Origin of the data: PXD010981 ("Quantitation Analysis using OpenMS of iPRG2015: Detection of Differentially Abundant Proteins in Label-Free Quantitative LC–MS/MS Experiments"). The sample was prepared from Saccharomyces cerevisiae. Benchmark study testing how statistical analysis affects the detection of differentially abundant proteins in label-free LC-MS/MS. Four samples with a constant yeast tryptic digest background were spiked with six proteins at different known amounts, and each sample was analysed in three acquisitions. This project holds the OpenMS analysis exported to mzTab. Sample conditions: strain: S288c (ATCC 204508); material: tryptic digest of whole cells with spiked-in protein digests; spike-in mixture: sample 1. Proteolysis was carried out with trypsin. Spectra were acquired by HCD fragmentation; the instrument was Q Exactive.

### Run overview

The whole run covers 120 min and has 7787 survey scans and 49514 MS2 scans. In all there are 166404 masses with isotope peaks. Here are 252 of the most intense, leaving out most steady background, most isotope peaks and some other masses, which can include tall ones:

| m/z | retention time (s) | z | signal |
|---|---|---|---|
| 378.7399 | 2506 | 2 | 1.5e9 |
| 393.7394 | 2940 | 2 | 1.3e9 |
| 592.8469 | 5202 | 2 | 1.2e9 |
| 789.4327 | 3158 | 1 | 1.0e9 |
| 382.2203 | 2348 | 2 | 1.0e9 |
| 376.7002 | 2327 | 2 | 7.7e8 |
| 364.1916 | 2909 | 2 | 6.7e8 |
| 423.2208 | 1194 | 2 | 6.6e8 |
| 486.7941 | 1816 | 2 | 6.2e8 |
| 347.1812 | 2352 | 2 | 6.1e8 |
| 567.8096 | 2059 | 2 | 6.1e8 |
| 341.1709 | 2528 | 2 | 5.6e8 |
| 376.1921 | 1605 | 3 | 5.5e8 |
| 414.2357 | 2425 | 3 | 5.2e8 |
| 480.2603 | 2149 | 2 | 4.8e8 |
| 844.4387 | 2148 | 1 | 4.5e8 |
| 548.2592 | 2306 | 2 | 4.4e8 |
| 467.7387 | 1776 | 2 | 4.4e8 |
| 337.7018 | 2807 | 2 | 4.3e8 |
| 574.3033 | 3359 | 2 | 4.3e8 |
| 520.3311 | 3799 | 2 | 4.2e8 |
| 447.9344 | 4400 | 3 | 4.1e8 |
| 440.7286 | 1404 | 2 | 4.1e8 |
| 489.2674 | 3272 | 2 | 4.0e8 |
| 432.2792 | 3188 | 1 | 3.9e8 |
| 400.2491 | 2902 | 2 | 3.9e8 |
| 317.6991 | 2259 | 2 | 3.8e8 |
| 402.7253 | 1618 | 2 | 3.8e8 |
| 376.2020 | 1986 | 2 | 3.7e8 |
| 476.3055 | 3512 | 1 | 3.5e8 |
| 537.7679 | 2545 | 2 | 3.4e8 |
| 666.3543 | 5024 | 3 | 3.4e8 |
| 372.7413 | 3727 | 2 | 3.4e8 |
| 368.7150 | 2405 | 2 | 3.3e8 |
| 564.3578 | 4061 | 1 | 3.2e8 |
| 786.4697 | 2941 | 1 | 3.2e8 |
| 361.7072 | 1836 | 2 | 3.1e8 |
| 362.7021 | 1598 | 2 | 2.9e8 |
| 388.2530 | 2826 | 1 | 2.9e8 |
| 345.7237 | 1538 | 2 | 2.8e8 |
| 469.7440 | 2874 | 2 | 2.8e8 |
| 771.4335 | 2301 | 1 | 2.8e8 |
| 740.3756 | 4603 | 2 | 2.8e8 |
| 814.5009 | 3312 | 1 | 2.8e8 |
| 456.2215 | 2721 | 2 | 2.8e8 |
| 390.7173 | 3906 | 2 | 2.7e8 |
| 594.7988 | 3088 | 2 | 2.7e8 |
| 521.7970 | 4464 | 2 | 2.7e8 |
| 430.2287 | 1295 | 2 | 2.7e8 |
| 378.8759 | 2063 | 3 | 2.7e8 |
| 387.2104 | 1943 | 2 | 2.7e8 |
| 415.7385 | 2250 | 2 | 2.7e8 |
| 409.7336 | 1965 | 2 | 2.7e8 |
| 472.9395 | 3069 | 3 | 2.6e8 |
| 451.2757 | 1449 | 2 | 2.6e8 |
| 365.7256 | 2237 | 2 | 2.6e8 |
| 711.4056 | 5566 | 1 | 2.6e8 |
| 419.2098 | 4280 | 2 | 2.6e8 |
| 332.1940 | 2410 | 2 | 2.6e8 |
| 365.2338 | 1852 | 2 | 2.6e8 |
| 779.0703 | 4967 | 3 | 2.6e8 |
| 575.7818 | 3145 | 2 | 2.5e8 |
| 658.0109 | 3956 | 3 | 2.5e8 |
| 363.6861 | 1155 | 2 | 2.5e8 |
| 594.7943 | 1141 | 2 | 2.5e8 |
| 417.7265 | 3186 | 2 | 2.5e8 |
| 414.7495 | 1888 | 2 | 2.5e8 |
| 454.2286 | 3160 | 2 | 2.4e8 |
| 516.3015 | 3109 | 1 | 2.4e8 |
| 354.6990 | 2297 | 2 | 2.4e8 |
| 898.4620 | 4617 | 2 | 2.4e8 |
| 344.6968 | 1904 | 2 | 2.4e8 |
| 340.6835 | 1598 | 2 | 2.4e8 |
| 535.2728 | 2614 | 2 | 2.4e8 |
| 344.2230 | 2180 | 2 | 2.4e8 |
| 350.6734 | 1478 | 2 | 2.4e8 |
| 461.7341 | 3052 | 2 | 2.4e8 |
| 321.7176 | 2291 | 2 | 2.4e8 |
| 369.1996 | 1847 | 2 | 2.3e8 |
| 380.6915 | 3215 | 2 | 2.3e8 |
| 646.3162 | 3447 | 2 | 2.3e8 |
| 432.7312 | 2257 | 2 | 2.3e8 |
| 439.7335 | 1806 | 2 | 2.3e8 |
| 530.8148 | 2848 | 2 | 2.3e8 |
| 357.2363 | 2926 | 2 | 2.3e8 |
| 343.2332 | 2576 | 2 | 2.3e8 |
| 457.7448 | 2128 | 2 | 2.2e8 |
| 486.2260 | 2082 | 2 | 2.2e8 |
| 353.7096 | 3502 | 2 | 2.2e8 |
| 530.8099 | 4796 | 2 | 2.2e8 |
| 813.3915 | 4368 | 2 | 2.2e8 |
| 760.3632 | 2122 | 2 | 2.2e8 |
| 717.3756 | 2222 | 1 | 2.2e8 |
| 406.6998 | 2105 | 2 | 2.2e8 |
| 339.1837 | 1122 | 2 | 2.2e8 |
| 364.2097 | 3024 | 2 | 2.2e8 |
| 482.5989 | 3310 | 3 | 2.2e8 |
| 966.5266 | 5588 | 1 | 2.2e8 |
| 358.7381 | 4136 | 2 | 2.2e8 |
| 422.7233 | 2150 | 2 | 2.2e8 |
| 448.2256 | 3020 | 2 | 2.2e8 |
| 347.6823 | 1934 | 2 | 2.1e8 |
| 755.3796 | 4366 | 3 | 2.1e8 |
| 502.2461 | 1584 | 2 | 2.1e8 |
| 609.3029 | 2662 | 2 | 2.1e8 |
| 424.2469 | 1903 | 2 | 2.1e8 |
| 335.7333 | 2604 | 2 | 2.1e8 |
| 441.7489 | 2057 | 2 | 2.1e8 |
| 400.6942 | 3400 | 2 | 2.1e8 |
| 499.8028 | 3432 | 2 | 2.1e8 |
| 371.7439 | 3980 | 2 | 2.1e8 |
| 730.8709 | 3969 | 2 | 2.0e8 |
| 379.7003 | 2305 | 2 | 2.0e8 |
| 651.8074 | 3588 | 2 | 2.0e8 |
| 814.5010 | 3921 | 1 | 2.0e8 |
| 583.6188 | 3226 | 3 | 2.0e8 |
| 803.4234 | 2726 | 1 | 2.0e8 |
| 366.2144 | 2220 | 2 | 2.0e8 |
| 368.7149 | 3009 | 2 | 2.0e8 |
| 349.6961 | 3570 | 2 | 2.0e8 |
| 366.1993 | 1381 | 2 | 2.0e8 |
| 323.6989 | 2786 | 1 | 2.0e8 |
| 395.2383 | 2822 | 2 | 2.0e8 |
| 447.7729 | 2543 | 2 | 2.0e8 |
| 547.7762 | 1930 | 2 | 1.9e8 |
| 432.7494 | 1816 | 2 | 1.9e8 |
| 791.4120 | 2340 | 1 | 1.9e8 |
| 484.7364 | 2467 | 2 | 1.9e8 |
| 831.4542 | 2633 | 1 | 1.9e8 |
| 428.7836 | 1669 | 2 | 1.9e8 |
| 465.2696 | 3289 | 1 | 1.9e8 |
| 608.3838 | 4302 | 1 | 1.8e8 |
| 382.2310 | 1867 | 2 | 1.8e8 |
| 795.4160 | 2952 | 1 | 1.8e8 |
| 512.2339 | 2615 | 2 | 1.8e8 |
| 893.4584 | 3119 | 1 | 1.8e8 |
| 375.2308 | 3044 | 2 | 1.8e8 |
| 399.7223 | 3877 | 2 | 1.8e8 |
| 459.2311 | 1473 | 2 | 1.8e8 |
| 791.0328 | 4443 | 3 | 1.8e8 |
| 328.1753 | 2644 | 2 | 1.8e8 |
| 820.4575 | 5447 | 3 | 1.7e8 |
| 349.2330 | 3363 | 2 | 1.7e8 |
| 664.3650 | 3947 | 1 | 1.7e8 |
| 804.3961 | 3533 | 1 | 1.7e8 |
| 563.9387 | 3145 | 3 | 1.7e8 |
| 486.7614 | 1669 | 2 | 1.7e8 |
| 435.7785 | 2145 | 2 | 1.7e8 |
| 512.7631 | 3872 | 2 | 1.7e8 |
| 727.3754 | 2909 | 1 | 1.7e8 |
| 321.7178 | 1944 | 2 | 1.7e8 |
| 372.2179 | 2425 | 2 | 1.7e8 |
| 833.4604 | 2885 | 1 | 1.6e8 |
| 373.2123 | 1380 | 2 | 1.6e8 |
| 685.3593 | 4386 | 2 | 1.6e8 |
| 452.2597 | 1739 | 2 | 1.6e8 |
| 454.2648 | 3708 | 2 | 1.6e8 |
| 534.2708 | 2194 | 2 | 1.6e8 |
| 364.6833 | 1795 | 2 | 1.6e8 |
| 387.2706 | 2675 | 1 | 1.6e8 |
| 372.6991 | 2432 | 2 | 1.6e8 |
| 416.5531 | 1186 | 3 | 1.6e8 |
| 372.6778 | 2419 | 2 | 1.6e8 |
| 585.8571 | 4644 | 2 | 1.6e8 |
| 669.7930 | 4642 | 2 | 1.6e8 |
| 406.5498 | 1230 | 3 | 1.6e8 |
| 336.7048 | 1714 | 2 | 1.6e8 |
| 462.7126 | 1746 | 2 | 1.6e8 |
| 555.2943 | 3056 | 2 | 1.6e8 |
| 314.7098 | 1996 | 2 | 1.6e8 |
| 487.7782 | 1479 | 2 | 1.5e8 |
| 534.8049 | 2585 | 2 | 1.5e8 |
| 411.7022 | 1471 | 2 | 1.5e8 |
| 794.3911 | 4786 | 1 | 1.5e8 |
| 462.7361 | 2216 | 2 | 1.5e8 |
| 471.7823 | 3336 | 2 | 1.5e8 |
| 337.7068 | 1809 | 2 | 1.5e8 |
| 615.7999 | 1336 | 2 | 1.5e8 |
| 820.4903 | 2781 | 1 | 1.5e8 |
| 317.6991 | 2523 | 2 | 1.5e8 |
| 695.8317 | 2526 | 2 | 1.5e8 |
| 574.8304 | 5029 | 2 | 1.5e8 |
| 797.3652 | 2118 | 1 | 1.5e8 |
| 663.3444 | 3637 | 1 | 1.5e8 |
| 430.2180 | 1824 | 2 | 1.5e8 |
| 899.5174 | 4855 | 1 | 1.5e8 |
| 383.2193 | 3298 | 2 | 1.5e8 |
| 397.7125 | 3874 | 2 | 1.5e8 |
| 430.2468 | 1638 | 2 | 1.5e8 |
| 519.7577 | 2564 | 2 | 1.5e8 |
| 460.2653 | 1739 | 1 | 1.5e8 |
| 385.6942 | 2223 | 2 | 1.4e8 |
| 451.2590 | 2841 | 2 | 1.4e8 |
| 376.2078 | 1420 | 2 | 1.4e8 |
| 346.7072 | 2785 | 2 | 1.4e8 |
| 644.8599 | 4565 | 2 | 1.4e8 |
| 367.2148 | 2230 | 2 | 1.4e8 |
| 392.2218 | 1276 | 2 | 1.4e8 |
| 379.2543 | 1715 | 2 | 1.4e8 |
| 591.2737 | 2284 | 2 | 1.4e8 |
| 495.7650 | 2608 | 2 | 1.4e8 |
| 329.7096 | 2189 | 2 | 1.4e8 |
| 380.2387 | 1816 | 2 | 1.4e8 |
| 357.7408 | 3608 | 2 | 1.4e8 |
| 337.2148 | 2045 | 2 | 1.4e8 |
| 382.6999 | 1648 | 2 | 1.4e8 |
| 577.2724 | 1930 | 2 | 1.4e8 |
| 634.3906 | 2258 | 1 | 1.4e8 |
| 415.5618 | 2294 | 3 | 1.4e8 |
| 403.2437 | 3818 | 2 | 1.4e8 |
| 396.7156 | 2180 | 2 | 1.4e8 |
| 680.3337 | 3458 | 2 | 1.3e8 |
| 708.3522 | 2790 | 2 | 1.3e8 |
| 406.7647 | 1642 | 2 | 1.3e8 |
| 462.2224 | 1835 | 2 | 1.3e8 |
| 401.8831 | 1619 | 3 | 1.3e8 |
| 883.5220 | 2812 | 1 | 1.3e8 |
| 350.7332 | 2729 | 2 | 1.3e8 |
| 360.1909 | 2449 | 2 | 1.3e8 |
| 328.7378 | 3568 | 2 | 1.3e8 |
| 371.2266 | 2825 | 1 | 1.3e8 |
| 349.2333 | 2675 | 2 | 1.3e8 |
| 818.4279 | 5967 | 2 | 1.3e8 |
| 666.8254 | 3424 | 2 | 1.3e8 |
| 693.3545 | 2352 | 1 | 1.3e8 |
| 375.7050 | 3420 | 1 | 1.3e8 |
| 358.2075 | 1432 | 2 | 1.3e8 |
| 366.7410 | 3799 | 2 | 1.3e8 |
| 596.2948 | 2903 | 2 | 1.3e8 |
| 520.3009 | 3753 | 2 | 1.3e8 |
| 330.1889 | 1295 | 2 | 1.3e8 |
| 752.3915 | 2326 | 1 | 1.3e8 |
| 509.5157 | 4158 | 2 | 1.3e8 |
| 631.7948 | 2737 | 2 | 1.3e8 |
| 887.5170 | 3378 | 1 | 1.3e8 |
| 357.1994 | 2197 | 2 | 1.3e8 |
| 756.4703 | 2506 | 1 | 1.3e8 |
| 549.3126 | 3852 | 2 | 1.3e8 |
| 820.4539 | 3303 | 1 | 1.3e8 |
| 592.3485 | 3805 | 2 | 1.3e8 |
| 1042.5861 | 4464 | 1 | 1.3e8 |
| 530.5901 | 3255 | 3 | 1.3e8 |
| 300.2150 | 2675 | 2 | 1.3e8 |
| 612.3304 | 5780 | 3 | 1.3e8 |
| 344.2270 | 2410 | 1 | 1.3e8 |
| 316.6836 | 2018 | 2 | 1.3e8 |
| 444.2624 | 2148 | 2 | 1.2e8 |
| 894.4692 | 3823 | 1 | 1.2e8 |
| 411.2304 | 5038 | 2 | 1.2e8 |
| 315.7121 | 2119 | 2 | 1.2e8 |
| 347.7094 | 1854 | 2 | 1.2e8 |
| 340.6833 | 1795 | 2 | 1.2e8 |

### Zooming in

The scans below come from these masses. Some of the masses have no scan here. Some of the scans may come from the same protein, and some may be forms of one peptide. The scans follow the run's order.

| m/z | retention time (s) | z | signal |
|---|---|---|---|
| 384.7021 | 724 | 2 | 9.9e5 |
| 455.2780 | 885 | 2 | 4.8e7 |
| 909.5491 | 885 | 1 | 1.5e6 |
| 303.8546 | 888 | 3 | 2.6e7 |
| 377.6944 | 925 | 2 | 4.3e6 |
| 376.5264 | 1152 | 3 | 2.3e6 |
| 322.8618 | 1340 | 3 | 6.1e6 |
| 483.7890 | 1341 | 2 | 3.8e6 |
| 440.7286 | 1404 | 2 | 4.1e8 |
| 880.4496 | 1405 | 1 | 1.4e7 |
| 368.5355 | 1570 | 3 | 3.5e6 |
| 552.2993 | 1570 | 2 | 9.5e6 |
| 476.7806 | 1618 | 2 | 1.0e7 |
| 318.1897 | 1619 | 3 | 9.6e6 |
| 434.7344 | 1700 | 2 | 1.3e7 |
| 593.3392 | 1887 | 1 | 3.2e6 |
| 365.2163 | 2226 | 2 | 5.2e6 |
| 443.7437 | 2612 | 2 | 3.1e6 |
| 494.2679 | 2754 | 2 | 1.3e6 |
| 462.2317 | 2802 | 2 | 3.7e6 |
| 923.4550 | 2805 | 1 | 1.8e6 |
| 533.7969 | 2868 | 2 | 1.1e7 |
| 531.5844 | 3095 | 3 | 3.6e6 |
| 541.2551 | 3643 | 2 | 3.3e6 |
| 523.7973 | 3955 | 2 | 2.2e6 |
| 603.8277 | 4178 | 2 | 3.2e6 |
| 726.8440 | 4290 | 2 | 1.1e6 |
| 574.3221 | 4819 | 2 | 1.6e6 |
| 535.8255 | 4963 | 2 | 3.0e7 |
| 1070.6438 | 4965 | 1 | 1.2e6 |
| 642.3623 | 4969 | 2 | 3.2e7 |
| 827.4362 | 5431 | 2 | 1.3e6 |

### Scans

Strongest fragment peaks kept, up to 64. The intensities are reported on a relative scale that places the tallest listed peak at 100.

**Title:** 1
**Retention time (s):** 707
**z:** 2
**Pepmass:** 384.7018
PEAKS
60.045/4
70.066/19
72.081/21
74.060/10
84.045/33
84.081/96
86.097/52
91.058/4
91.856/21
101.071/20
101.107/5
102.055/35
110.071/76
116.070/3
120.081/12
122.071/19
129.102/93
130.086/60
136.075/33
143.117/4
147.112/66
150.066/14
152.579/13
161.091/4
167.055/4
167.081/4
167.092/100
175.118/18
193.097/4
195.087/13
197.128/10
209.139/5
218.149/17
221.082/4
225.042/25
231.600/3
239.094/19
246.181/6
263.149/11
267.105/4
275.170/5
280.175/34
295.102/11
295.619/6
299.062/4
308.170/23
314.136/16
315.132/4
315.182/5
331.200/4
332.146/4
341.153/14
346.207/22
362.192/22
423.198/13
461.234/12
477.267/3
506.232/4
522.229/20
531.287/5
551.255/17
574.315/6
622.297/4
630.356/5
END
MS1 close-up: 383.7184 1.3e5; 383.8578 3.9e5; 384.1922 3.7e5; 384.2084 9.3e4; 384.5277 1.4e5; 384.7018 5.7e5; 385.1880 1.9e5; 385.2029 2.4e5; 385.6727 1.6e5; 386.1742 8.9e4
Possible peptides:
- [Carbamidomethyl]-HIDAGAK, medium, 70%
- H[Carbamidomethyl]IDAGAK, very low, 15%
From: Glyceraldehyde-3-phosphate dehydrogenase 3 (TDH3, P00359) (or a close relative)
Peak labels (best match):
mz,ion
147.112,y1
218.149,y2
275.170,y3
346.207,y4
461.234,y5
574.315,y6
195.087,b1
308.170,b2
423.198,b3
551.255,b5
622.297,b6
129.102,y1-H2O
130.086,y1-NH3
167.092,a1
280.175,a2
84.081,imm K-NH3
86.097,imm L/I
101.107,imm K
110.071,imm H

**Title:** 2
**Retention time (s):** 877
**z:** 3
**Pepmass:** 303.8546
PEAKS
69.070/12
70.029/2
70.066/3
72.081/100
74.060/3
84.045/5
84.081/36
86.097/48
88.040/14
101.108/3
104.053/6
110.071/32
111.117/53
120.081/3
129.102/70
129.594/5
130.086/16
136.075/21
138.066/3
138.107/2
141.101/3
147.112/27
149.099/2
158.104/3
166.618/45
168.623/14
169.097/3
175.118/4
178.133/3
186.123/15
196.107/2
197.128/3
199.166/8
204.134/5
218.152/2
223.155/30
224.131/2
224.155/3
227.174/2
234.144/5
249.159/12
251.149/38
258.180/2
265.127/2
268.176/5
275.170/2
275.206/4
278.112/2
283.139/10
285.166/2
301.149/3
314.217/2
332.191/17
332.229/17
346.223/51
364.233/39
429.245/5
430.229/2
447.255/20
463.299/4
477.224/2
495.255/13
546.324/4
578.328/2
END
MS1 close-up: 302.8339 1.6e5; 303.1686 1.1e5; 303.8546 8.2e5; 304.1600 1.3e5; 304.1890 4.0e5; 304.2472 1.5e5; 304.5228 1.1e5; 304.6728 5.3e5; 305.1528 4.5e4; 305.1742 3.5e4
Possible peptides:
- HIIVDGKK, high, 99%
From: Glyceraldehyde-3-phosphate dehydrogenase 3 (TDH3, P00359)
Peak labels:
mz,ion
147.112,y1
74.060,y1²⁺
275.206,y2
138.107,y2²⁺
332.229,y3
166.618,y3²⁺
447.255,y4
224.131,y4²⁺
546.324,y5
251.149,b2
364.233,b3
463.299,b4
578.328,b5
129.102,y1-H2O
130.086,y1-NH3
258.180,y2-NH3
129.594,y2-NH3²⁺
314.217,y3-H2O
158.104,y3-NH3²⁺
429.245,y4-H2O
430.229,y4-NH3
346.223,b3-H2O
223.155,a2
186.123,int GK
227.174,int II
301.149,int DGK
72.081,imm V
84.081,imm K-NH3
86.097,imm L/I
88.040,imm D
101.108,imm K
110.071,imm H
224.155,a2 13C

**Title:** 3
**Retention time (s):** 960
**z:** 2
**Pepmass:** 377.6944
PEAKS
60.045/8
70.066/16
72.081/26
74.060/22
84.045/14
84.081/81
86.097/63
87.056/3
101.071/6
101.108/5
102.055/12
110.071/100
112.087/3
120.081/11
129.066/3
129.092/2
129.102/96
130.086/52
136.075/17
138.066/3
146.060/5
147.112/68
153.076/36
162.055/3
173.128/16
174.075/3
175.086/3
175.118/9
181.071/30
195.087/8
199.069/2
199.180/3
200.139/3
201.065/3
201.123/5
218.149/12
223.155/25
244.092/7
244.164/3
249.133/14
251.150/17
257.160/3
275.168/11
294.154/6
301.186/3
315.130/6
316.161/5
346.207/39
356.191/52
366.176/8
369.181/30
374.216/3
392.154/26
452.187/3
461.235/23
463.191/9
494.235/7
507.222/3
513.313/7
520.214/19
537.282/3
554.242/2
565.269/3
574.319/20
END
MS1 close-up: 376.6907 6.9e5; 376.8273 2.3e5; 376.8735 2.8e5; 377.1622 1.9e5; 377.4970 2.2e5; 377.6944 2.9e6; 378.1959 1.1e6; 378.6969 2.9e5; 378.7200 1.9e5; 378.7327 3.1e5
Possible peptides:
- [Carbamyl]-HIDAGAK, fairly high, 90%
From: Glyceraldehyde-3-phosphate dehydrogenase 3 (TDH3, P00359) (or a close relative)
Peak labels:
mz,ion
147.112,y1
218.149,y2
275.168,y3
346.207,y4
461.235,y5
574.319,y6
181.071,b1
294.154,b2
129.102,y1-H2O
130.086,y1-NH3
200.139,y2-H2O
201.123,y2-NH3
257.160,y3-H2O
153.076,a1
369.181,prec-NH3²⁺
101.071,int AG-CO
129.066,int AG
244.092,int DAG
315.130,int DAGA
84.081,imm K-NH3
86.097,imm L/I
101.108,imm K
110.071,imm H

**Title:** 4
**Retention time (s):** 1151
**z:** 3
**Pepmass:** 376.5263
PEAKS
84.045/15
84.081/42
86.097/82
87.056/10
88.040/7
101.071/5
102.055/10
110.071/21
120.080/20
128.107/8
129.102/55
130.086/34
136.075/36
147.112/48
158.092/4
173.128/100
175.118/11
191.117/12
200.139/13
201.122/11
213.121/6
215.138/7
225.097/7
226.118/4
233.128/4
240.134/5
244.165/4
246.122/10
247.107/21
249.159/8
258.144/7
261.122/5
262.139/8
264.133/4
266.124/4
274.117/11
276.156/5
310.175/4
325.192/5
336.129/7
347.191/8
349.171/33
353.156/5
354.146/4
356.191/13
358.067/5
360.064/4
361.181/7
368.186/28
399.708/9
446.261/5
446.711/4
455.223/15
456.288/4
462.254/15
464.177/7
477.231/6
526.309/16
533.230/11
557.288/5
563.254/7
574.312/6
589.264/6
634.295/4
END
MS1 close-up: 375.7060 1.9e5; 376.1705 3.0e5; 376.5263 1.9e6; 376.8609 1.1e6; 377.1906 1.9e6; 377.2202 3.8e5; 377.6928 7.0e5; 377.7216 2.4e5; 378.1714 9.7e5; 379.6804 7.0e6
Possible peptides:
- SLESHQVAEK, high, 99%
From: Cu(2+) suppressing and bleomycin sensitive protein 1 (CUB1, Q08977)
Peak labels:
mz,ion
147.112,y1
276.156,y2
347.191,y3
446.261,y4
574.312,y5
356.191,y6²⁺
399.708,y7²⁺
201.122,b2
129.102,y1-H2O
130.086,y1-NH3
258.144,y2-H2O
557.288,y5-NH3
455.223,y8-H2O²⁺
173.128,a2
225.097,int SH
266.124,int HQ
353.156,int SHQ
84.045,imm E-H2O
84.081,imm K-NH3
86.097,imm L/I
101.071,imm Q
102.055,imm E
110.071,imm H

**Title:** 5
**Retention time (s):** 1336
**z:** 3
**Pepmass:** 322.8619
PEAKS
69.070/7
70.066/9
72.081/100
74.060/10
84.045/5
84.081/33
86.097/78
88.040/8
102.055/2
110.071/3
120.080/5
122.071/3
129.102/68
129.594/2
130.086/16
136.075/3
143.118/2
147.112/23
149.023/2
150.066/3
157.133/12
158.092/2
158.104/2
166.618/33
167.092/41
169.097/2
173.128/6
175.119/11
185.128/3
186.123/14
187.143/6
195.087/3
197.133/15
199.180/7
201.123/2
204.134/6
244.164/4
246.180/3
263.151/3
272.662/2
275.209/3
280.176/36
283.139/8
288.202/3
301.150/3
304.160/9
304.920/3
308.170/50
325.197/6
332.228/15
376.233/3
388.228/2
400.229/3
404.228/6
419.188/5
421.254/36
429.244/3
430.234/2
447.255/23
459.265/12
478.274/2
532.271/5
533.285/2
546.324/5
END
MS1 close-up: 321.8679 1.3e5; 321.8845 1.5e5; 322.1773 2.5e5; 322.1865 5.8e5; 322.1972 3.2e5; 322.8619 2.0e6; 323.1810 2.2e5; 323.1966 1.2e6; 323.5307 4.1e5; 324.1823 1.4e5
Against scan 2, the neutral mass is about 57.02 Da heavier. Shared peaks include that scan's y1, y1²⁺, y2, y3, y3²⁺, y4 and y5. Moved by the same mass: that scan's b2 to 308.170, b3 to 421.254.
Possible peptides:
- [Carbamidomethyl]-HIIVDGKK, fairly high, 85%
- H[Carbamidomethyl]IIVDGKK, very low, 5%
From: Glyceraldehyde-3-phosphate dehydrogenase 3 (TDH3, P00359)
Peak labels (best match):
mz,ion
147.112,y1
74.060,y1²⁺
275.209,y2
332.228,y3
166.618,y3²⁺
447.255,y4
546.324,y5
195.087,b1
308.170,b2
421.254,b3
129.102,y1-H2O
130.086,y1-NH3
129.594,y2-NH3²⁺
158.104,y3-NH3²⁺
429.244,y4-H2O
167.092,a1
280.176,a2
186.123,int GK
301.150,int DGK
72.081,imm V
84.081,imm K-NH3
86.097,imm L/I
88.040,imm D
110.071,imm H

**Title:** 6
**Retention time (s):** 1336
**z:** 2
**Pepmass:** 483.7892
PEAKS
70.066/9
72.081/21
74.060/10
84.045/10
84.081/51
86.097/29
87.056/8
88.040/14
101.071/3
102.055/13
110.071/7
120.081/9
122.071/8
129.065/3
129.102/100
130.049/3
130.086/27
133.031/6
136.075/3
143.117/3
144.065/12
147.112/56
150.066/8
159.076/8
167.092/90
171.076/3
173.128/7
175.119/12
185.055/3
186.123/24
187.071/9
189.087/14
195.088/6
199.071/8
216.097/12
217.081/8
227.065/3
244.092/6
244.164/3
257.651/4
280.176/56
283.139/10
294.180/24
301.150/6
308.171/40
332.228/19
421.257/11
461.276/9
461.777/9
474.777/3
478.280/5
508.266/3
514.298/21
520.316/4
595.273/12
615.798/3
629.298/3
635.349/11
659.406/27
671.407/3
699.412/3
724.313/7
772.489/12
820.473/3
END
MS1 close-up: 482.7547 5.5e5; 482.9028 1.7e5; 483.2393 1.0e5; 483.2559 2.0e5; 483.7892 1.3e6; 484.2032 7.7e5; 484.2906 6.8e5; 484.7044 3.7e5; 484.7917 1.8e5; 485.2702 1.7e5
Same neutral mass as scan 5, at another charge and at about the same time. Shared peaks include scan 5's b1, b2, b3, y1 and y3.
Possible peptides:
- [Carbamidomethyl]-HIIVDGKK, low, 60%
- H[Carbamidomethyl]IIVDGKK, very low, 30%
From: Glyceraldehyde-3-phosphate dehydrogenase 3 (TDH3, P00359)
Peak labels (best match):
mz,ion
147.112,y1
332.228,y3
659.406,y6
772.489,y7
195.088,b1
308.171,b2
421.257,b3
635.349,b5
129.102,y1-H2O
130.086,y1-NH3
167.092,a1
280.176,a2
186.123,int GK
301.150,int DGK
72.081,imm V
84.081,imm K-NH3
86.097,imm L/I
88.040,imm D
110.071,imm H

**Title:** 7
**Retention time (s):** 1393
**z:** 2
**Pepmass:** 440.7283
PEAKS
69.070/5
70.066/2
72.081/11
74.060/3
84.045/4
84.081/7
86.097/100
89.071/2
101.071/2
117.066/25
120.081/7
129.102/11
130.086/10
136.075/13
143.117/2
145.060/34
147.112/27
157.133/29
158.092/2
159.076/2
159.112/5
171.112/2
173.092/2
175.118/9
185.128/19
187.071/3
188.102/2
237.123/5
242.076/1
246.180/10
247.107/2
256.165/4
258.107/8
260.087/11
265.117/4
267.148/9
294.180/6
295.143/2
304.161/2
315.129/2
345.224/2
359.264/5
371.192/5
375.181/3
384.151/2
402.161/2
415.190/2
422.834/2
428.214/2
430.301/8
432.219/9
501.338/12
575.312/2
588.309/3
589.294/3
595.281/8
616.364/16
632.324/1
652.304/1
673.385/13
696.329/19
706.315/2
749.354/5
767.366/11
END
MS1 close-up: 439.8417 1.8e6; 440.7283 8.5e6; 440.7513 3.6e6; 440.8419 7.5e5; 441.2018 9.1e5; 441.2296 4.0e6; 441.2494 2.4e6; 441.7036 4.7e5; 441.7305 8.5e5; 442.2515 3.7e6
Possible peptides:
- IATYQER, high, 99%
From: Glyceraldehyde-3-phosphate dehydrogenase 3 (TDH3, P00359) (or a close relative)
Peak labels:
mz,ion
175.118,y1
304.161,y2
432.219,y3
595.281,y4
696.329,y5
767.366,y6
185.128,b2
158.092,y1-NH3
415.190,y3-NH3
749.354,y6-H2O
375.181,y6-H2O²⁺
157.133,a2
173.092,int AT
237.123,int TY-CO
247.107,int TY-H2O
258.107,int QE
265.117,int TY
74.060,imm T
84.045,imm E-H2O
86.097,imm L/I
101.071,imm Q
136.075,imm Y

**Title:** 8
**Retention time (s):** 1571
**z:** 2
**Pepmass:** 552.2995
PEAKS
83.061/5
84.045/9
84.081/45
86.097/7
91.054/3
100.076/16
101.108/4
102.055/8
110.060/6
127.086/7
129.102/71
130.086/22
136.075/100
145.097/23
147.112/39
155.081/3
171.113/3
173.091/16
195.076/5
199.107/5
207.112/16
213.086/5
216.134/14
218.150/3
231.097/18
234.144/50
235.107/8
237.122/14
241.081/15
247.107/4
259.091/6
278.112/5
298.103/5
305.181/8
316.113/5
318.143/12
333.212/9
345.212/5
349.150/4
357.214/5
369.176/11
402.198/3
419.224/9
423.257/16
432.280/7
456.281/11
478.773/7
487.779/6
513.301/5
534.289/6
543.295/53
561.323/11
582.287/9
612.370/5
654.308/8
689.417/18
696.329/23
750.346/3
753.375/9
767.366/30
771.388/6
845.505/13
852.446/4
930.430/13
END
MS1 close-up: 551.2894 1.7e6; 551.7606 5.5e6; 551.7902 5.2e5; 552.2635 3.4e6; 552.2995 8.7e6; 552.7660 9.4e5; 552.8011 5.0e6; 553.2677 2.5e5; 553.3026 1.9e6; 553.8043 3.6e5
Possible peptides:
- EEGVKEVVSK, high, 99%
From: Isoleucine--tRNA ligase, cytoplasmic (ILS1, P09436)
Peak labels:
mz,ion
147.112,y1
234.144,y2
333.212,y3
432.280,y4
561.323,y5
689.417,y6
345.212,y6²⁺
845.505,y8
423.257,y8²⁺
487.779,y9²⁺
259.091,b2
316.113,b3
771.388,b7
129.102,y1-H2O
130.086,y1-NH3
216.134,y2-H2O
478.773,y9-H2O²⁺
241.081,b2-H2O
298.103,b3-H2O
654.308,b6-H2O
753.375,b7-H2O
852.446,b8-H2O
102.055,a1
231.097,a2
543.295,prec-H2O²⁺
357.214,int VKE
456.281,int VKEV
84.045,imm E-H2O
84.081,imm K-NH3
101.108,imm K

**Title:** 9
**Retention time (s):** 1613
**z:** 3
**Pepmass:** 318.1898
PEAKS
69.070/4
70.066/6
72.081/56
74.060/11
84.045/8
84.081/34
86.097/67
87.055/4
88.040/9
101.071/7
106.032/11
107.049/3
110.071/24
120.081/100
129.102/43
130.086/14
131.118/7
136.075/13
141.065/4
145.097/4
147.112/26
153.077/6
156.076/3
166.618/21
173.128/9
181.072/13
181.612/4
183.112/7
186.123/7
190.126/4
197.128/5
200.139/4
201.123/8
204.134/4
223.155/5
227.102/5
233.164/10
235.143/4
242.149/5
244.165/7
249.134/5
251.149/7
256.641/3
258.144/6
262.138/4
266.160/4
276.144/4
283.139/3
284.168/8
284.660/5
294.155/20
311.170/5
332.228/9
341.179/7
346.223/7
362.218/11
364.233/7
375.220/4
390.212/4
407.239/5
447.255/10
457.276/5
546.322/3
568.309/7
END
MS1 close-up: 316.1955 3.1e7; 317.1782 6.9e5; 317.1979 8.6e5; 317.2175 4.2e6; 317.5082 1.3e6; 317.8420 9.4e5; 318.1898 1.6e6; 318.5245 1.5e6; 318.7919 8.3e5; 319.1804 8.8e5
Against scan 5, this peptide measures about 14.02 Da lighter. Shared peaks include that scan's y1, y1²⁺, y3, y3²⁺, y4 and y5. Moved by the same mass: that scan's b1 to 181.072, b2 to 294.155, b3 to 407.239.
Possible peptides:
- [Carbamyl]-HIIVDGKK, fairly high, 85%
- something else, very low, 15%
From: Glyceraldehyde-3-phosphate dehydrogenase 3 (TDH3, P00359)
Peak labels:
mz,ion
147.112,y1
74.060,y1²⁺
332.228,y3
166.618,y3²⁺
447.255,y4
546.322,y5
181.072,b1
294.155,b2
407.239,b3
311.170,b5²⁺
129.102,y1-H2O
130.086,y1-NH3
276.144,b2-H2O
153.077,a1
266.160,a2
186.123,int GK
72.081,imm V
84.081,imm K-NH3
86.097,imm L/I
88.040,imm D
110.071,imm H

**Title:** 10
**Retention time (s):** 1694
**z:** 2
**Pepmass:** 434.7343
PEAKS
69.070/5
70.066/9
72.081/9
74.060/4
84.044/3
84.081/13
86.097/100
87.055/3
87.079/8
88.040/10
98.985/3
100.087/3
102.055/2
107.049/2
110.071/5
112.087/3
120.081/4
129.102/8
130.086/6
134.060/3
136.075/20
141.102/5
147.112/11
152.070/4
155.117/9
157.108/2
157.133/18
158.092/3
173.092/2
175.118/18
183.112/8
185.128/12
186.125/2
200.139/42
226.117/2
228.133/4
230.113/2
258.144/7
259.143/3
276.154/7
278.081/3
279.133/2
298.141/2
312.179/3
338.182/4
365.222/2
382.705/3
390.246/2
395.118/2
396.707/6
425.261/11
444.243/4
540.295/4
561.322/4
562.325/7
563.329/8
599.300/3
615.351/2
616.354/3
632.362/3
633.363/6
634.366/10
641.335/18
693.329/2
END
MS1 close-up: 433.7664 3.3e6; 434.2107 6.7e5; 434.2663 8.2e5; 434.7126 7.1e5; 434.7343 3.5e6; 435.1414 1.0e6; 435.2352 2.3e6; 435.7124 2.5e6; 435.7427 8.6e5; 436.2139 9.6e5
Possible peptides:
- NITDLHR, fairly high, 95%
From: Isoleucine--tRNA ligase, cytoplasmic (ILS1, P09436)
Peak labels:
mz,ion
175.118,y1
312.179,y2
425.261,y3
641.335,y5
228.133,b2
157.108,y1-H2O
158.092,y1-NH3
87.055,a1
200.139,a2
74.060,imm T
86.097,imm L/I
88.040,imm D
110.071,imm H
112.087,imm R-NH3

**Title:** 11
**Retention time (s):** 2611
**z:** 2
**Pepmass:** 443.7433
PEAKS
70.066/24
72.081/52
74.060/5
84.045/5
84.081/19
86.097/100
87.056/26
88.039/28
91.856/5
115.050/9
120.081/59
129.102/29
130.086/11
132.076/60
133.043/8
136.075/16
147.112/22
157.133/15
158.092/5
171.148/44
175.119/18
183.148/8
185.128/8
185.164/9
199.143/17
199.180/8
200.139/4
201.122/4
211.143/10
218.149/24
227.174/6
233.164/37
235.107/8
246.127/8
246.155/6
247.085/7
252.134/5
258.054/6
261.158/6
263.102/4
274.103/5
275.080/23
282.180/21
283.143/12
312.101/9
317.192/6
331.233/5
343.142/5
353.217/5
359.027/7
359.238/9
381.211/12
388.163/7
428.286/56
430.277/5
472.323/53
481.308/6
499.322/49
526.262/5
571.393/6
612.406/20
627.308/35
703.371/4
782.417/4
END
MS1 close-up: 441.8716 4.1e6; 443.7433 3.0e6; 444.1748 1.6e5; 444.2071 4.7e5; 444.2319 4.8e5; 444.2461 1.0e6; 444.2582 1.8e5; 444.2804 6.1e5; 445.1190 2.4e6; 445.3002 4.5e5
Possible peptides:
- NC[Carbamidomethyl]LAPLAK, high, 99%
From: Glyceraldehyde-3-phosphate dehydrogenase 3 (TDH3, P00359) (or a close relative)
Peak labels:
mz,ion
147.112,y1
218.149,y2
331.233,y3
428.286,y4
499.322,y5
612.406,y6
275.080,b2
388.163,b3
129.102,y1-H2O
130.086,y1-NH3
200.139,y2-H2O
201.122,y2-NH3
258.054,b2-NH3
87.056,a1
247.085,a2
282.180,int LAP
353.217,int APLA
70.066,imm P
84.081,imm K-NH3
86.097,imm L/I
133.043,imm C(cam)

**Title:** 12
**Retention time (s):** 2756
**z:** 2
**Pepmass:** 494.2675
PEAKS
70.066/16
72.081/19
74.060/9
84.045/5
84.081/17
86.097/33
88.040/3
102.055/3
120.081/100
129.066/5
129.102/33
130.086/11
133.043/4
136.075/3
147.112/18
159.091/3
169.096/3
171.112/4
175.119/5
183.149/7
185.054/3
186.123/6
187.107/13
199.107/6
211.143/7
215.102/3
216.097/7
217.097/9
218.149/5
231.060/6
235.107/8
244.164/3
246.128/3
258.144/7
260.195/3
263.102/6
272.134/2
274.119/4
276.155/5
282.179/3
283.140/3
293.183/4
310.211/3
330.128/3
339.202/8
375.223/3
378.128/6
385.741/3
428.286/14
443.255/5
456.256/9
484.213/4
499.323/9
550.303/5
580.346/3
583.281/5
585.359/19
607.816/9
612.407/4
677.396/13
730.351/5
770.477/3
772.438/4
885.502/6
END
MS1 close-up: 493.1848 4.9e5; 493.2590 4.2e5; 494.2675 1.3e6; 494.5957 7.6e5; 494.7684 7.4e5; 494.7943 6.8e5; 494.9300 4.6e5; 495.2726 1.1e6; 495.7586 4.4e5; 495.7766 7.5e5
Relative to scan 11, this peptide measures about 101.05 Da heavier. The peaks in common include that scan's y1, y2, y4, y5 and y6.
Possible peptides:
- TNC[Carbamidomethyl]LAPLAK, high, 99%
From: Glyceraldehyde-3-phosphate dehydrogenase 3 (TDH3, P00359) (or a close relative)
Peak labels:
mz,ion
147.112,y1
218.149,y2
428.286,y4
499.323,y5
612.407,y6
772.438,y7
216.097,b2
129.102,y1-H2O
130.086,y1-NH3
74.060,a1
282.179,int LAP
70.066,imm P
84.081,imm K-NH3
86.097,imm L/I
133.043,imm C(cam)

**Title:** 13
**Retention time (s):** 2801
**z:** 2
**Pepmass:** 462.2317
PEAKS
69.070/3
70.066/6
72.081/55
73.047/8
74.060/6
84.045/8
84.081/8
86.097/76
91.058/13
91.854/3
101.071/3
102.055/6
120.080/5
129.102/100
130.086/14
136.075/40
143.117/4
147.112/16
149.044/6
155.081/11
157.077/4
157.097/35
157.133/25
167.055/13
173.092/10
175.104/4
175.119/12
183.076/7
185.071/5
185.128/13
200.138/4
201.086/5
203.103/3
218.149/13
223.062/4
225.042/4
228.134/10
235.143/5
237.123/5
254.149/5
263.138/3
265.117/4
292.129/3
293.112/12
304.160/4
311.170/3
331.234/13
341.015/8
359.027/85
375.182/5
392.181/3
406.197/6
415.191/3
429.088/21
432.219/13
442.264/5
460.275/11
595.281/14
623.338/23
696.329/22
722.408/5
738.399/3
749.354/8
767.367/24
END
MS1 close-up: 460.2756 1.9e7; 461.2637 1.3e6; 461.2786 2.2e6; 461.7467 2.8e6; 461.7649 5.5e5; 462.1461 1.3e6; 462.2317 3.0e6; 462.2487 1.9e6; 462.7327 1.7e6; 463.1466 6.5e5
Compared with scan 7, the neutral mass is about 43.01 Da heavier. Recurring here: scan 7's y1, y2, y3, y4, y5 and y6. Shifted by that mass: scan 7's b2 to 228.134.
Possible peptides:
- [Carbamyl]-IATYQER, fairly high, 90%
From: Glyceraldehyde-3-phosphate dehydrogenase 3 (TDH3, P00359) (or a close relative)
Peak labels:
mz,ion
175.119,y1
304.160,y2
432.219,y3
595.281,y4
696.329,y5
767.367,y6
157.097,b1
228.134,b2
415.191,y3-NH3
375.182,y6-H2O²⁺
311.170,b3-H2O
129.102,a1
200.138,a2
155.081,int AT-H2O
173.092,int AT
237.123,int TY-CO
265.117,int TY
292.129,int YQ
74.060,imm T
84.045,imm E-H2O
86.097,imm L/I
101.071,imm Q
102.055,imm E
136.075,imm Y

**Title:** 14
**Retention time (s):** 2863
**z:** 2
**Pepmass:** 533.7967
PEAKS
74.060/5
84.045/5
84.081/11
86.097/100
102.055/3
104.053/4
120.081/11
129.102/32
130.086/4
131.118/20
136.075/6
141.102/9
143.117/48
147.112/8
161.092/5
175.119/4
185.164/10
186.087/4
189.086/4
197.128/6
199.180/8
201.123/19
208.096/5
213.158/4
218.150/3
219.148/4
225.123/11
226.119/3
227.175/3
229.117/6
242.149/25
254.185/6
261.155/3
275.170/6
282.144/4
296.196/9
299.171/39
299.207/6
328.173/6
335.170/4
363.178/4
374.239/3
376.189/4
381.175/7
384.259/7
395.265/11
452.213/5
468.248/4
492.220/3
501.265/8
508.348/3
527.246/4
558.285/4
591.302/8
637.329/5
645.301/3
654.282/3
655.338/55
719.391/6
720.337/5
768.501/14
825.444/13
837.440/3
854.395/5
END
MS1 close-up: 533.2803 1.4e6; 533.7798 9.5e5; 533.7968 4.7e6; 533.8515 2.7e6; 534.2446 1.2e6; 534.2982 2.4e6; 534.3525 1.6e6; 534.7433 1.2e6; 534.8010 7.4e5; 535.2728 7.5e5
Possible peptides:
- LQGLPGPEAGK, high, 99%
From: Probable pseudouridine-5'-phosphatase YKL033W-A (YKL033W-A, Q86ZR7)
Peak labels:
mz,ion
147.112,y1
275.170,y3
501.265,y5
558.285,y6
655.338,y7
328.173,y7²⁺
825.444,y9
242.149,b2
299.171,b3
129.102,y1-H2O
130.086,y1-NH3
637.329,y7-H2O
468.248,y10-H2O²⁺
225.123,b2-NH3
282.144,b3-NH3
186.087,int QG
381.175,int PGPE
452.213,int PGPEA
84.045,imm E-H2O
84.081,imm K-NH3
86.097,imm L/I
102.055,imm E

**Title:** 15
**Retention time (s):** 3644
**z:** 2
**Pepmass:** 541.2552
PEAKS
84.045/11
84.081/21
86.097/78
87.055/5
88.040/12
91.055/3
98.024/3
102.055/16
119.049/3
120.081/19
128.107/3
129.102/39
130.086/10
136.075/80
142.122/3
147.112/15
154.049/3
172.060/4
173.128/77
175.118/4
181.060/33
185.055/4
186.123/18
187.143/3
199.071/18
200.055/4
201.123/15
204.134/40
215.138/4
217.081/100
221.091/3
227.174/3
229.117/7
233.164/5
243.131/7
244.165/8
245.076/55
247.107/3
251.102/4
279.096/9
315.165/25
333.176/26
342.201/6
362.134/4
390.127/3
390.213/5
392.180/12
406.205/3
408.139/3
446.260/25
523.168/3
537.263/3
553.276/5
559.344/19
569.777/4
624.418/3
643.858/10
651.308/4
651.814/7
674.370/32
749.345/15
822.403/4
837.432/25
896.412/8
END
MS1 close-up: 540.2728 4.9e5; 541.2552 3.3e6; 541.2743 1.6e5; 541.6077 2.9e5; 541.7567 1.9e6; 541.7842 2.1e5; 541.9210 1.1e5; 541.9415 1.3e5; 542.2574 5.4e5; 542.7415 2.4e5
Possible peptides:
- DEYDILEGK, high, 99%
From: Cu(2+) suppressing and bleomycin sensitive protein 1 (CUB1, Q08977)
Peak labels:
mz,ion
147.112,y1
204.134,y2
333.176,y3
446.260,y4
559.344,y5
674.370,y6
837.432,y7
245.076,b2
408.139,b3
523.168,b4
129.102,y1-H2O
130.086,y1-NH3
186.123,y2-H2O
315.165,y3-H2O
390.127,b3-H2O
88.040,a1
217.081,a2
201.123,int DI-CO
227.174,int IL
229.117,int DI
251.102,int YD-CO
279.096,int YD
342.201,int DIL
392.180,int YDI
84.045,imm E-H2O
84.081,imm K-NH3
86.097,imm L/I
102.055,imm E
136.075,imm Y

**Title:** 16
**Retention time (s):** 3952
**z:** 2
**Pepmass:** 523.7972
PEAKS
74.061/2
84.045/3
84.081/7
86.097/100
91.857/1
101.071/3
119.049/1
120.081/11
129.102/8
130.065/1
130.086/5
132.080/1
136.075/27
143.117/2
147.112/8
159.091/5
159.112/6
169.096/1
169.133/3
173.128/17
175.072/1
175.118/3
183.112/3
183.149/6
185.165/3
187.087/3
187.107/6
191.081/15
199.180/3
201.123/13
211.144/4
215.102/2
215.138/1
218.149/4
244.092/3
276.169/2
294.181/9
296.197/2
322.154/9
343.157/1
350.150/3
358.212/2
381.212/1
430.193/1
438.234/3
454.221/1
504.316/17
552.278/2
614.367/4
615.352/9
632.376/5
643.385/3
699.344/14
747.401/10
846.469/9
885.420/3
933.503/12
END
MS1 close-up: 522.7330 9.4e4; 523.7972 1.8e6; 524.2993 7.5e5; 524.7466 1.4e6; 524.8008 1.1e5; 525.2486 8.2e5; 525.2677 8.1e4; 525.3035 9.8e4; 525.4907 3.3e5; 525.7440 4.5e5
Possible peptides:
- ISVDQPIFK, high, 99%
From: Proteasome assembly chaperone 2 (ADD66, P36040)
Peak labels:
mz,ion
147.112,y1
294.181,y2
504.316,y4
632.376,y5
747.401,y6
846.469,y7
933.503,y8
201.123,b2
129.102,y1-H2O
130.086,y1-NH3
276.169,y2-H2O
615.352,y5-NH3
183.112,b2-H2O
173.128,a2
159.112,int SV-CO
169.096,int SV-H2O
183.149,int PI-CO
187.107,int SV
211.144,int PI
215.102,int VD
244.092,int DQ
343.157,int VDQ
358.212,int PIF
430.193,int SVDQ
84.045,imm Q-NH3
84.081,imm K-NH3
86.097,imm L/I
101.071,imm Q
120.081,imm F

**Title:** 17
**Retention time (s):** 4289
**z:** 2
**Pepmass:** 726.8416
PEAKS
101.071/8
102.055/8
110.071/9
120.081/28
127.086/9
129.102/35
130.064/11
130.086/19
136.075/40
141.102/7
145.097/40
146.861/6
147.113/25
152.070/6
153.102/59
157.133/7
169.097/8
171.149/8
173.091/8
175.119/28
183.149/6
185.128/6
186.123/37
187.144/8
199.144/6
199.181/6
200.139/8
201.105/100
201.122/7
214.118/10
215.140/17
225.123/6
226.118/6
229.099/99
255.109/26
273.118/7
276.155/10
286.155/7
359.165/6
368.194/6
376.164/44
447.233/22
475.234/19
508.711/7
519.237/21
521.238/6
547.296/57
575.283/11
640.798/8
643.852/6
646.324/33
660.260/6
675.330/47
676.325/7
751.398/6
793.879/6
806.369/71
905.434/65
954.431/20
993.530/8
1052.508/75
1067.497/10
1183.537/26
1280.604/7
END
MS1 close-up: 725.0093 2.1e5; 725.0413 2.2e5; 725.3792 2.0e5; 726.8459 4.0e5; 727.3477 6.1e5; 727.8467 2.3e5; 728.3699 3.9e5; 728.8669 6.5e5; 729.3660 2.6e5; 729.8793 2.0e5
Possible peptides:
- TAPMFVMGVNEEK, high, 99%
From: Glyceraldehyde-3-phosphate dehydrogenase 3 (TDH3, P00359) (or a close relative)
Peak labels:
mz,ion
147.113,y1
276.155,y2
519.237,y4
675.330,y6
806.369,y7
905.434,y8
1052.508,y9
1183.537,y10
1280.604,y11
640.798,y11²⁺
676.325,y12²⁺
173.091,b2
129.102,y1-H2O
130.086,y1-NH3
145.097,a2
475.234,int PMFV
102.055,imm E
120.081,imm F

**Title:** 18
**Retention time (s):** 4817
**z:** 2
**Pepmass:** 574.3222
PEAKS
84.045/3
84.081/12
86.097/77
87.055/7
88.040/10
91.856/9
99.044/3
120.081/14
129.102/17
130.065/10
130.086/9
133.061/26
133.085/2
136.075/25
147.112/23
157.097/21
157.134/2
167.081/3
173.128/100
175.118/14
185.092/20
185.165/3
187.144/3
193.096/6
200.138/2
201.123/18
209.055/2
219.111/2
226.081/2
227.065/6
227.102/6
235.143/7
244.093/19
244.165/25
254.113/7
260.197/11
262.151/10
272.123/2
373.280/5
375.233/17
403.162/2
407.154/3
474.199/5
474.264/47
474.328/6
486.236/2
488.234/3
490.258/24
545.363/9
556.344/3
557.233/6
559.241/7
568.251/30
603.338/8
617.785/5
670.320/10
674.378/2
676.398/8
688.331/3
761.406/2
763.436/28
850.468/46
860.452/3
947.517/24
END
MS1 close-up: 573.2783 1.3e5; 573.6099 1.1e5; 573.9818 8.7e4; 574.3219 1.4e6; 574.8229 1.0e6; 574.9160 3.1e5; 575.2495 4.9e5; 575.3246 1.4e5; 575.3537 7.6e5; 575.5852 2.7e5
Possible peptides:
- SLPSSMATLLK, high, 99%
From: Nucleoporin NUP85 (NUP85, P46673)
Peak labels:
mz,ion
147.112,y1
260.197,y2
373.280,y3
474.328,y4
545.363,y5
763.436,y7
850.468,y8
947.517,y9
474.264,y9²⁺
201.123,b2
129.102,y1-H2O
130.086,y1-NH3
173.128,a2
157.097,int PS-CO
167.081,int PS-H2O
185.092,int PS
254.113,int PSS-H2O
272.123,int PSS
403.162,int PSSM
474.199,int PSSMA
84.081,imm K-NH3
86.097,imm L/I

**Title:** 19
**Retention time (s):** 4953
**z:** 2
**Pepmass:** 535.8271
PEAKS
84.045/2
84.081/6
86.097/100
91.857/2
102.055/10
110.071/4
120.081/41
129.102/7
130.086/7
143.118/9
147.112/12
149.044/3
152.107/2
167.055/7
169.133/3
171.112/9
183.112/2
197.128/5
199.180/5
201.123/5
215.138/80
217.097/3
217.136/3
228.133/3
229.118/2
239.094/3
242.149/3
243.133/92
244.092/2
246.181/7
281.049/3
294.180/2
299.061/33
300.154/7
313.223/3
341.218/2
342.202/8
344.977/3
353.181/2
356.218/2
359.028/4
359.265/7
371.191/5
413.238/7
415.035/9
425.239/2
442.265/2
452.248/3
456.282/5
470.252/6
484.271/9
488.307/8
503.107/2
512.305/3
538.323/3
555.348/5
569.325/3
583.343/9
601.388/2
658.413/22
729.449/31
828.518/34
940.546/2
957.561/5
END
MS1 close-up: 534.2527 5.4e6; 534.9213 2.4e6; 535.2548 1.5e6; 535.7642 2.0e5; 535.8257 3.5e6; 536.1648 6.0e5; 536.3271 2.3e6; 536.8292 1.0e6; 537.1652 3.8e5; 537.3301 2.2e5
Possible peptides:
- LEVAGIELVK, high, 99%
From: Isoleucine--tRNA ligase, cytoplasmic (ILS1, P09436)
Peak labels:
mz,ion
147.112,y1
246.181,y2
359.265,y3
488.307,y4
601.388,y5
658.413,y6
729.449,y7
828.518,y8
957.561,y9
243.133,b2
342.202,b3
413.238,b4
583.343,b6
129.102,y1-H2O
130.086,y1-NH3
452.248,b5-H2O
215.138,a2
555.348,a6
143.118,int VA-CO
171.112,int VA
201.123,int EV-CO
228.133,int VAG
229.118,int EV
242.149,int AGI
300.154,int EVA
341.218,int VAGI
356.218,int IEL
371.191,int AGIE
84.045,imm E-H2O
84.081,imm K-NH3
86.097,imm L/I
102.055,imm E

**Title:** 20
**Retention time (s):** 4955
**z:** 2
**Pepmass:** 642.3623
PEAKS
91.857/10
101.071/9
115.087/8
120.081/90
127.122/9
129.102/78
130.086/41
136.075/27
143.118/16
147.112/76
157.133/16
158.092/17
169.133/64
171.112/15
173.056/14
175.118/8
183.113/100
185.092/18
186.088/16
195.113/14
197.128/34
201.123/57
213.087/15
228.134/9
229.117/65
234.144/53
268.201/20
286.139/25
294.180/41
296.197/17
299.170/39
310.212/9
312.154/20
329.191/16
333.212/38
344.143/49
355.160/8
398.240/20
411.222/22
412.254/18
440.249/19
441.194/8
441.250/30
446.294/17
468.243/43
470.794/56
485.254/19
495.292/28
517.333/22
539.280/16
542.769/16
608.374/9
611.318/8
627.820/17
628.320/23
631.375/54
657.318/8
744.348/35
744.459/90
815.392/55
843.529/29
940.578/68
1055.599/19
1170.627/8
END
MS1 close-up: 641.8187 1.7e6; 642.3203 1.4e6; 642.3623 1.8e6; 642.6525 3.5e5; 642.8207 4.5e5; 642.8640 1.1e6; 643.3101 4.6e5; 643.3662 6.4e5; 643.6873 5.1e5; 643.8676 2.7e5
Possible peptides:
- LDDPVLNAIVSK, high, 99%
From: Nucleoporin NUP85 (NUP85, P46673)
Peak labels:
mz,ion
147.112,y1
234.144,y2
333.212,y3
446.294,y4
517.333,y5
631.375,y6
744.459,y7
843.529,y8
940.578,y9
470.794,y9²⁺
1055.599,y10
1170.627,y11
229.117,b2
344.143,b3
441.194,b4
129.102,y1-H2O
130.086,y1-NH3
201.123,a2
299.170,int LNA
310.212,int PVL
312.154,int DPV
398.240,int VLNA
412.254,int LNAI
495.292,int PVLNA
608.374,int PVLNAI

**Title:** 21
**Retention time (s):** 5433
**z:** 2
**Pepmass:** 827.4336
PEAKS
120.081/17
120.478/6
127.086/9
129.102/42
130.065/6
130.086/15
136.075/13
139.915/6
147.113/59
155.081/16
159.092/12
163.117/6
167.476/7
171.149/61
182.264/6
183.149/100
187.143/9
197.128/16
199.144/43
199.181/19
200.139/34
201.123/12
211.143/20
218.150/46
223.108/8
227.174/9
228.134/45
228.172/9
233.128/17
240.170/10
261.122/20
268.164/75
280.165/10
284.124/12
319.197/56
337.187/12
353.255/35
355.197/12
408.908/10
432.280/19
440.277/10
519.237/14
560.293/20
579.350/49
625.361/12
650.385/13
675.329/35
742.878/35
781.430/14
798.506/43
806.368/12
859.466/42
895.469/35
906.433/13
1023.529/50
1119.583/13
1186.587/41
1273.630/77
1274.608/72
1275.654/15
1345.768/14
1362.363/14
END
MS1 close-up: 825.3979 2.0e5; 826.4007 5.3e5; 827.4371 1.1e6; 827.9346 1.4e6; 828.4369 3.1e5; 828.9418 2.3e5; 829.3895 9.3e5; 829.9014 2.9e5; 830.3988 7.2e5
Possible peptides:
- LGPLSYQNMAFITAK, high, 99%
From: Nucleoporin NUP85 (NUP85, P46673)
Peak labels:
mz,ion
147.113,y1
218.150,y2
319.197,y3
432.280,y4
579.350,y5
650.385,y6
781.430,y7
895.469,y8
1023.529,y9
1186.587,y10
1273.630,y11
268.164,b3
129.102,y1-H2O
130.086,y1-NH3
200.139,y2-H2O
201.123,y2-NH3
240.170,a3
355.197,int GPLS
120.081,imm F
136.075,imm Y

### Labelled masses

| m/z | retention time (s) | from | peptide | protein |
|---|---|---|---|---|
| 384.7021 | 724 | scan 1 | [Carbamidomethyl]-HIDAGAK (site uncertain) | TDH3 (or a close relative) |
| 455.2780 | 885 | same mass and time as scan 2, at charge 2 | HIIVDGKK | TDH3 |
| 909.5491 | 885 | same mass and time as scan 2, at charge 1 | HIIVDGKK | TDH3 |
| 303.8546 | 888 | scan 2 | HIIVDGKK | TDH3 |
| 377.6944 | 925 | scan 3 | [Carbamyl]-HIDAGAK | TDH3 (or a close relative) |
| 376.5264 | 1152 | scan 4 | SLESHQVAEK | CUB1 |
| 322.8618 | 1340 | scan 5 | [Carbamidomethyl]-HIIVDGKK (site uncertain) | TDH3 |
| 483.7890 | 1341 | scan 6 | [Carbamidomethyl]-HIIVDGKK (site uncertain) | TDH3 |
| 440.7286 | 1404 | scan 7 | IATYQER | TDH3 (or a close relative) |
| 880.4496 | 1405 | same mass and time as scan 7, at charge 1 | IATYQER | TDH3 (or a close relative) |
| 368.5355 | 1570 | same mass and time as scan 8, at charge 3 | EEGVKEVVSK | ILS1 |
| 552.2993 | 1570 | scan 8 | EEGVKEVVSK | ILS1 |
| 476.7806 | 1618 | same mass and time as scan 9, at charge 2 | [Carbamyl]-HIIVDGKK | TDH3 |
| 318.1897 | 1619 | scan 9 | [Carbamyl]-HIIVDGKK | TDH3 |
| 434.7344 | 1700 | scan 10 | NITDLHR | ILS1 |
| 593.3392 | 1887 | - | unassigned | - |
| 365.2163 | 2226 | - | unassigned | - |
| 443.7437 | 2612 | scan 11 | NC[Carbamidomethyl]LAPLAK | TDH3 (or a close relative) |
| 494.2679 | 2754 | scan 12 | TNC[Carbamidomethyl]LAPLAK | TDH3 (or a close relative) |
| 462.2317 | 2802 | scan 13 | [Carbamyl]-IATYQER | TDH3 (or a close relative) |
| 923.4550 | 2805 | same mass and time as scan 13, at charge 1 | [Carbamyl]-IATYQER | TDH3 (or a close relative) |
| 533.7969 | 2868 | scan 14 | LQGLPGPEAGK | YKL033W-A |
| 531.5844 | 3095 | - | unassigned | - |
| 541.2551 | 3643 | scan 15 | DEYDILEGK | CUB1 |
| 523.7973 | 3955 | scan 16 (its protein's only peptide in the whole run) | ISVDQPIFK | ADD66 (rests on one peptide) |
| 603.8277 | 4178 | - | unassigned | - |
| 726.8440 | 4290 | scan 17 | TAPMFVMGVNEEK | TDH3 (or a close relative) |
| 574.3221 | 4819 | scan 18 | SLPSSMATLLK | NUP85 |
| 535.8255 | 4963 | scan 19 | LEVAGIELVK | ILS1 |
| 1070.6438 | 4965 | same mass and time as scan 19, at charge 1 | LEVAGIELVK | ILS1 |
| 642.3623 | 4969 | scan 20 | LDDPVLNAIVSK | NUP85 |
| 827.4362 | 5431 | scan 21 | LGPLSYQNMAFITAK | NUP85 |

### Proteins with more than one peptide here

- Scans 1, 2, 3, 5, 6, 7, 9, 11, 12, 13 and 17: 6 peptides of Glyceraldehyde-3-phosphate dehydrogenase 3 (TDH3, P00359). These scans cover residues 64-78, 109-115, 125-137 and 152-160 of its 332 residues. 5 of the peptides could also come from a close relative.
- Scans 4 and 15: 2 peptides of Cu(2+) suppressing and bleomycin sensitive protein 1 (CUB1, Q08977). These scans cover residues 200-208 and 303-312 of its 551 residues.
- Scans 8, 10 and 19: 3 peptides of Isoleucine--tRNA ligase, cytoplasmic (ILS1, P09436). These scans cover residues 496-502, 644-653 and 935-944 of its 1072 residues.
- Scans 18, 20 and 21: 3 peptides of Nucleoporin NUP85 (NUP85, P46673). These scans cover residues 71-85, 586-597 and 719-729 of its 744 residues.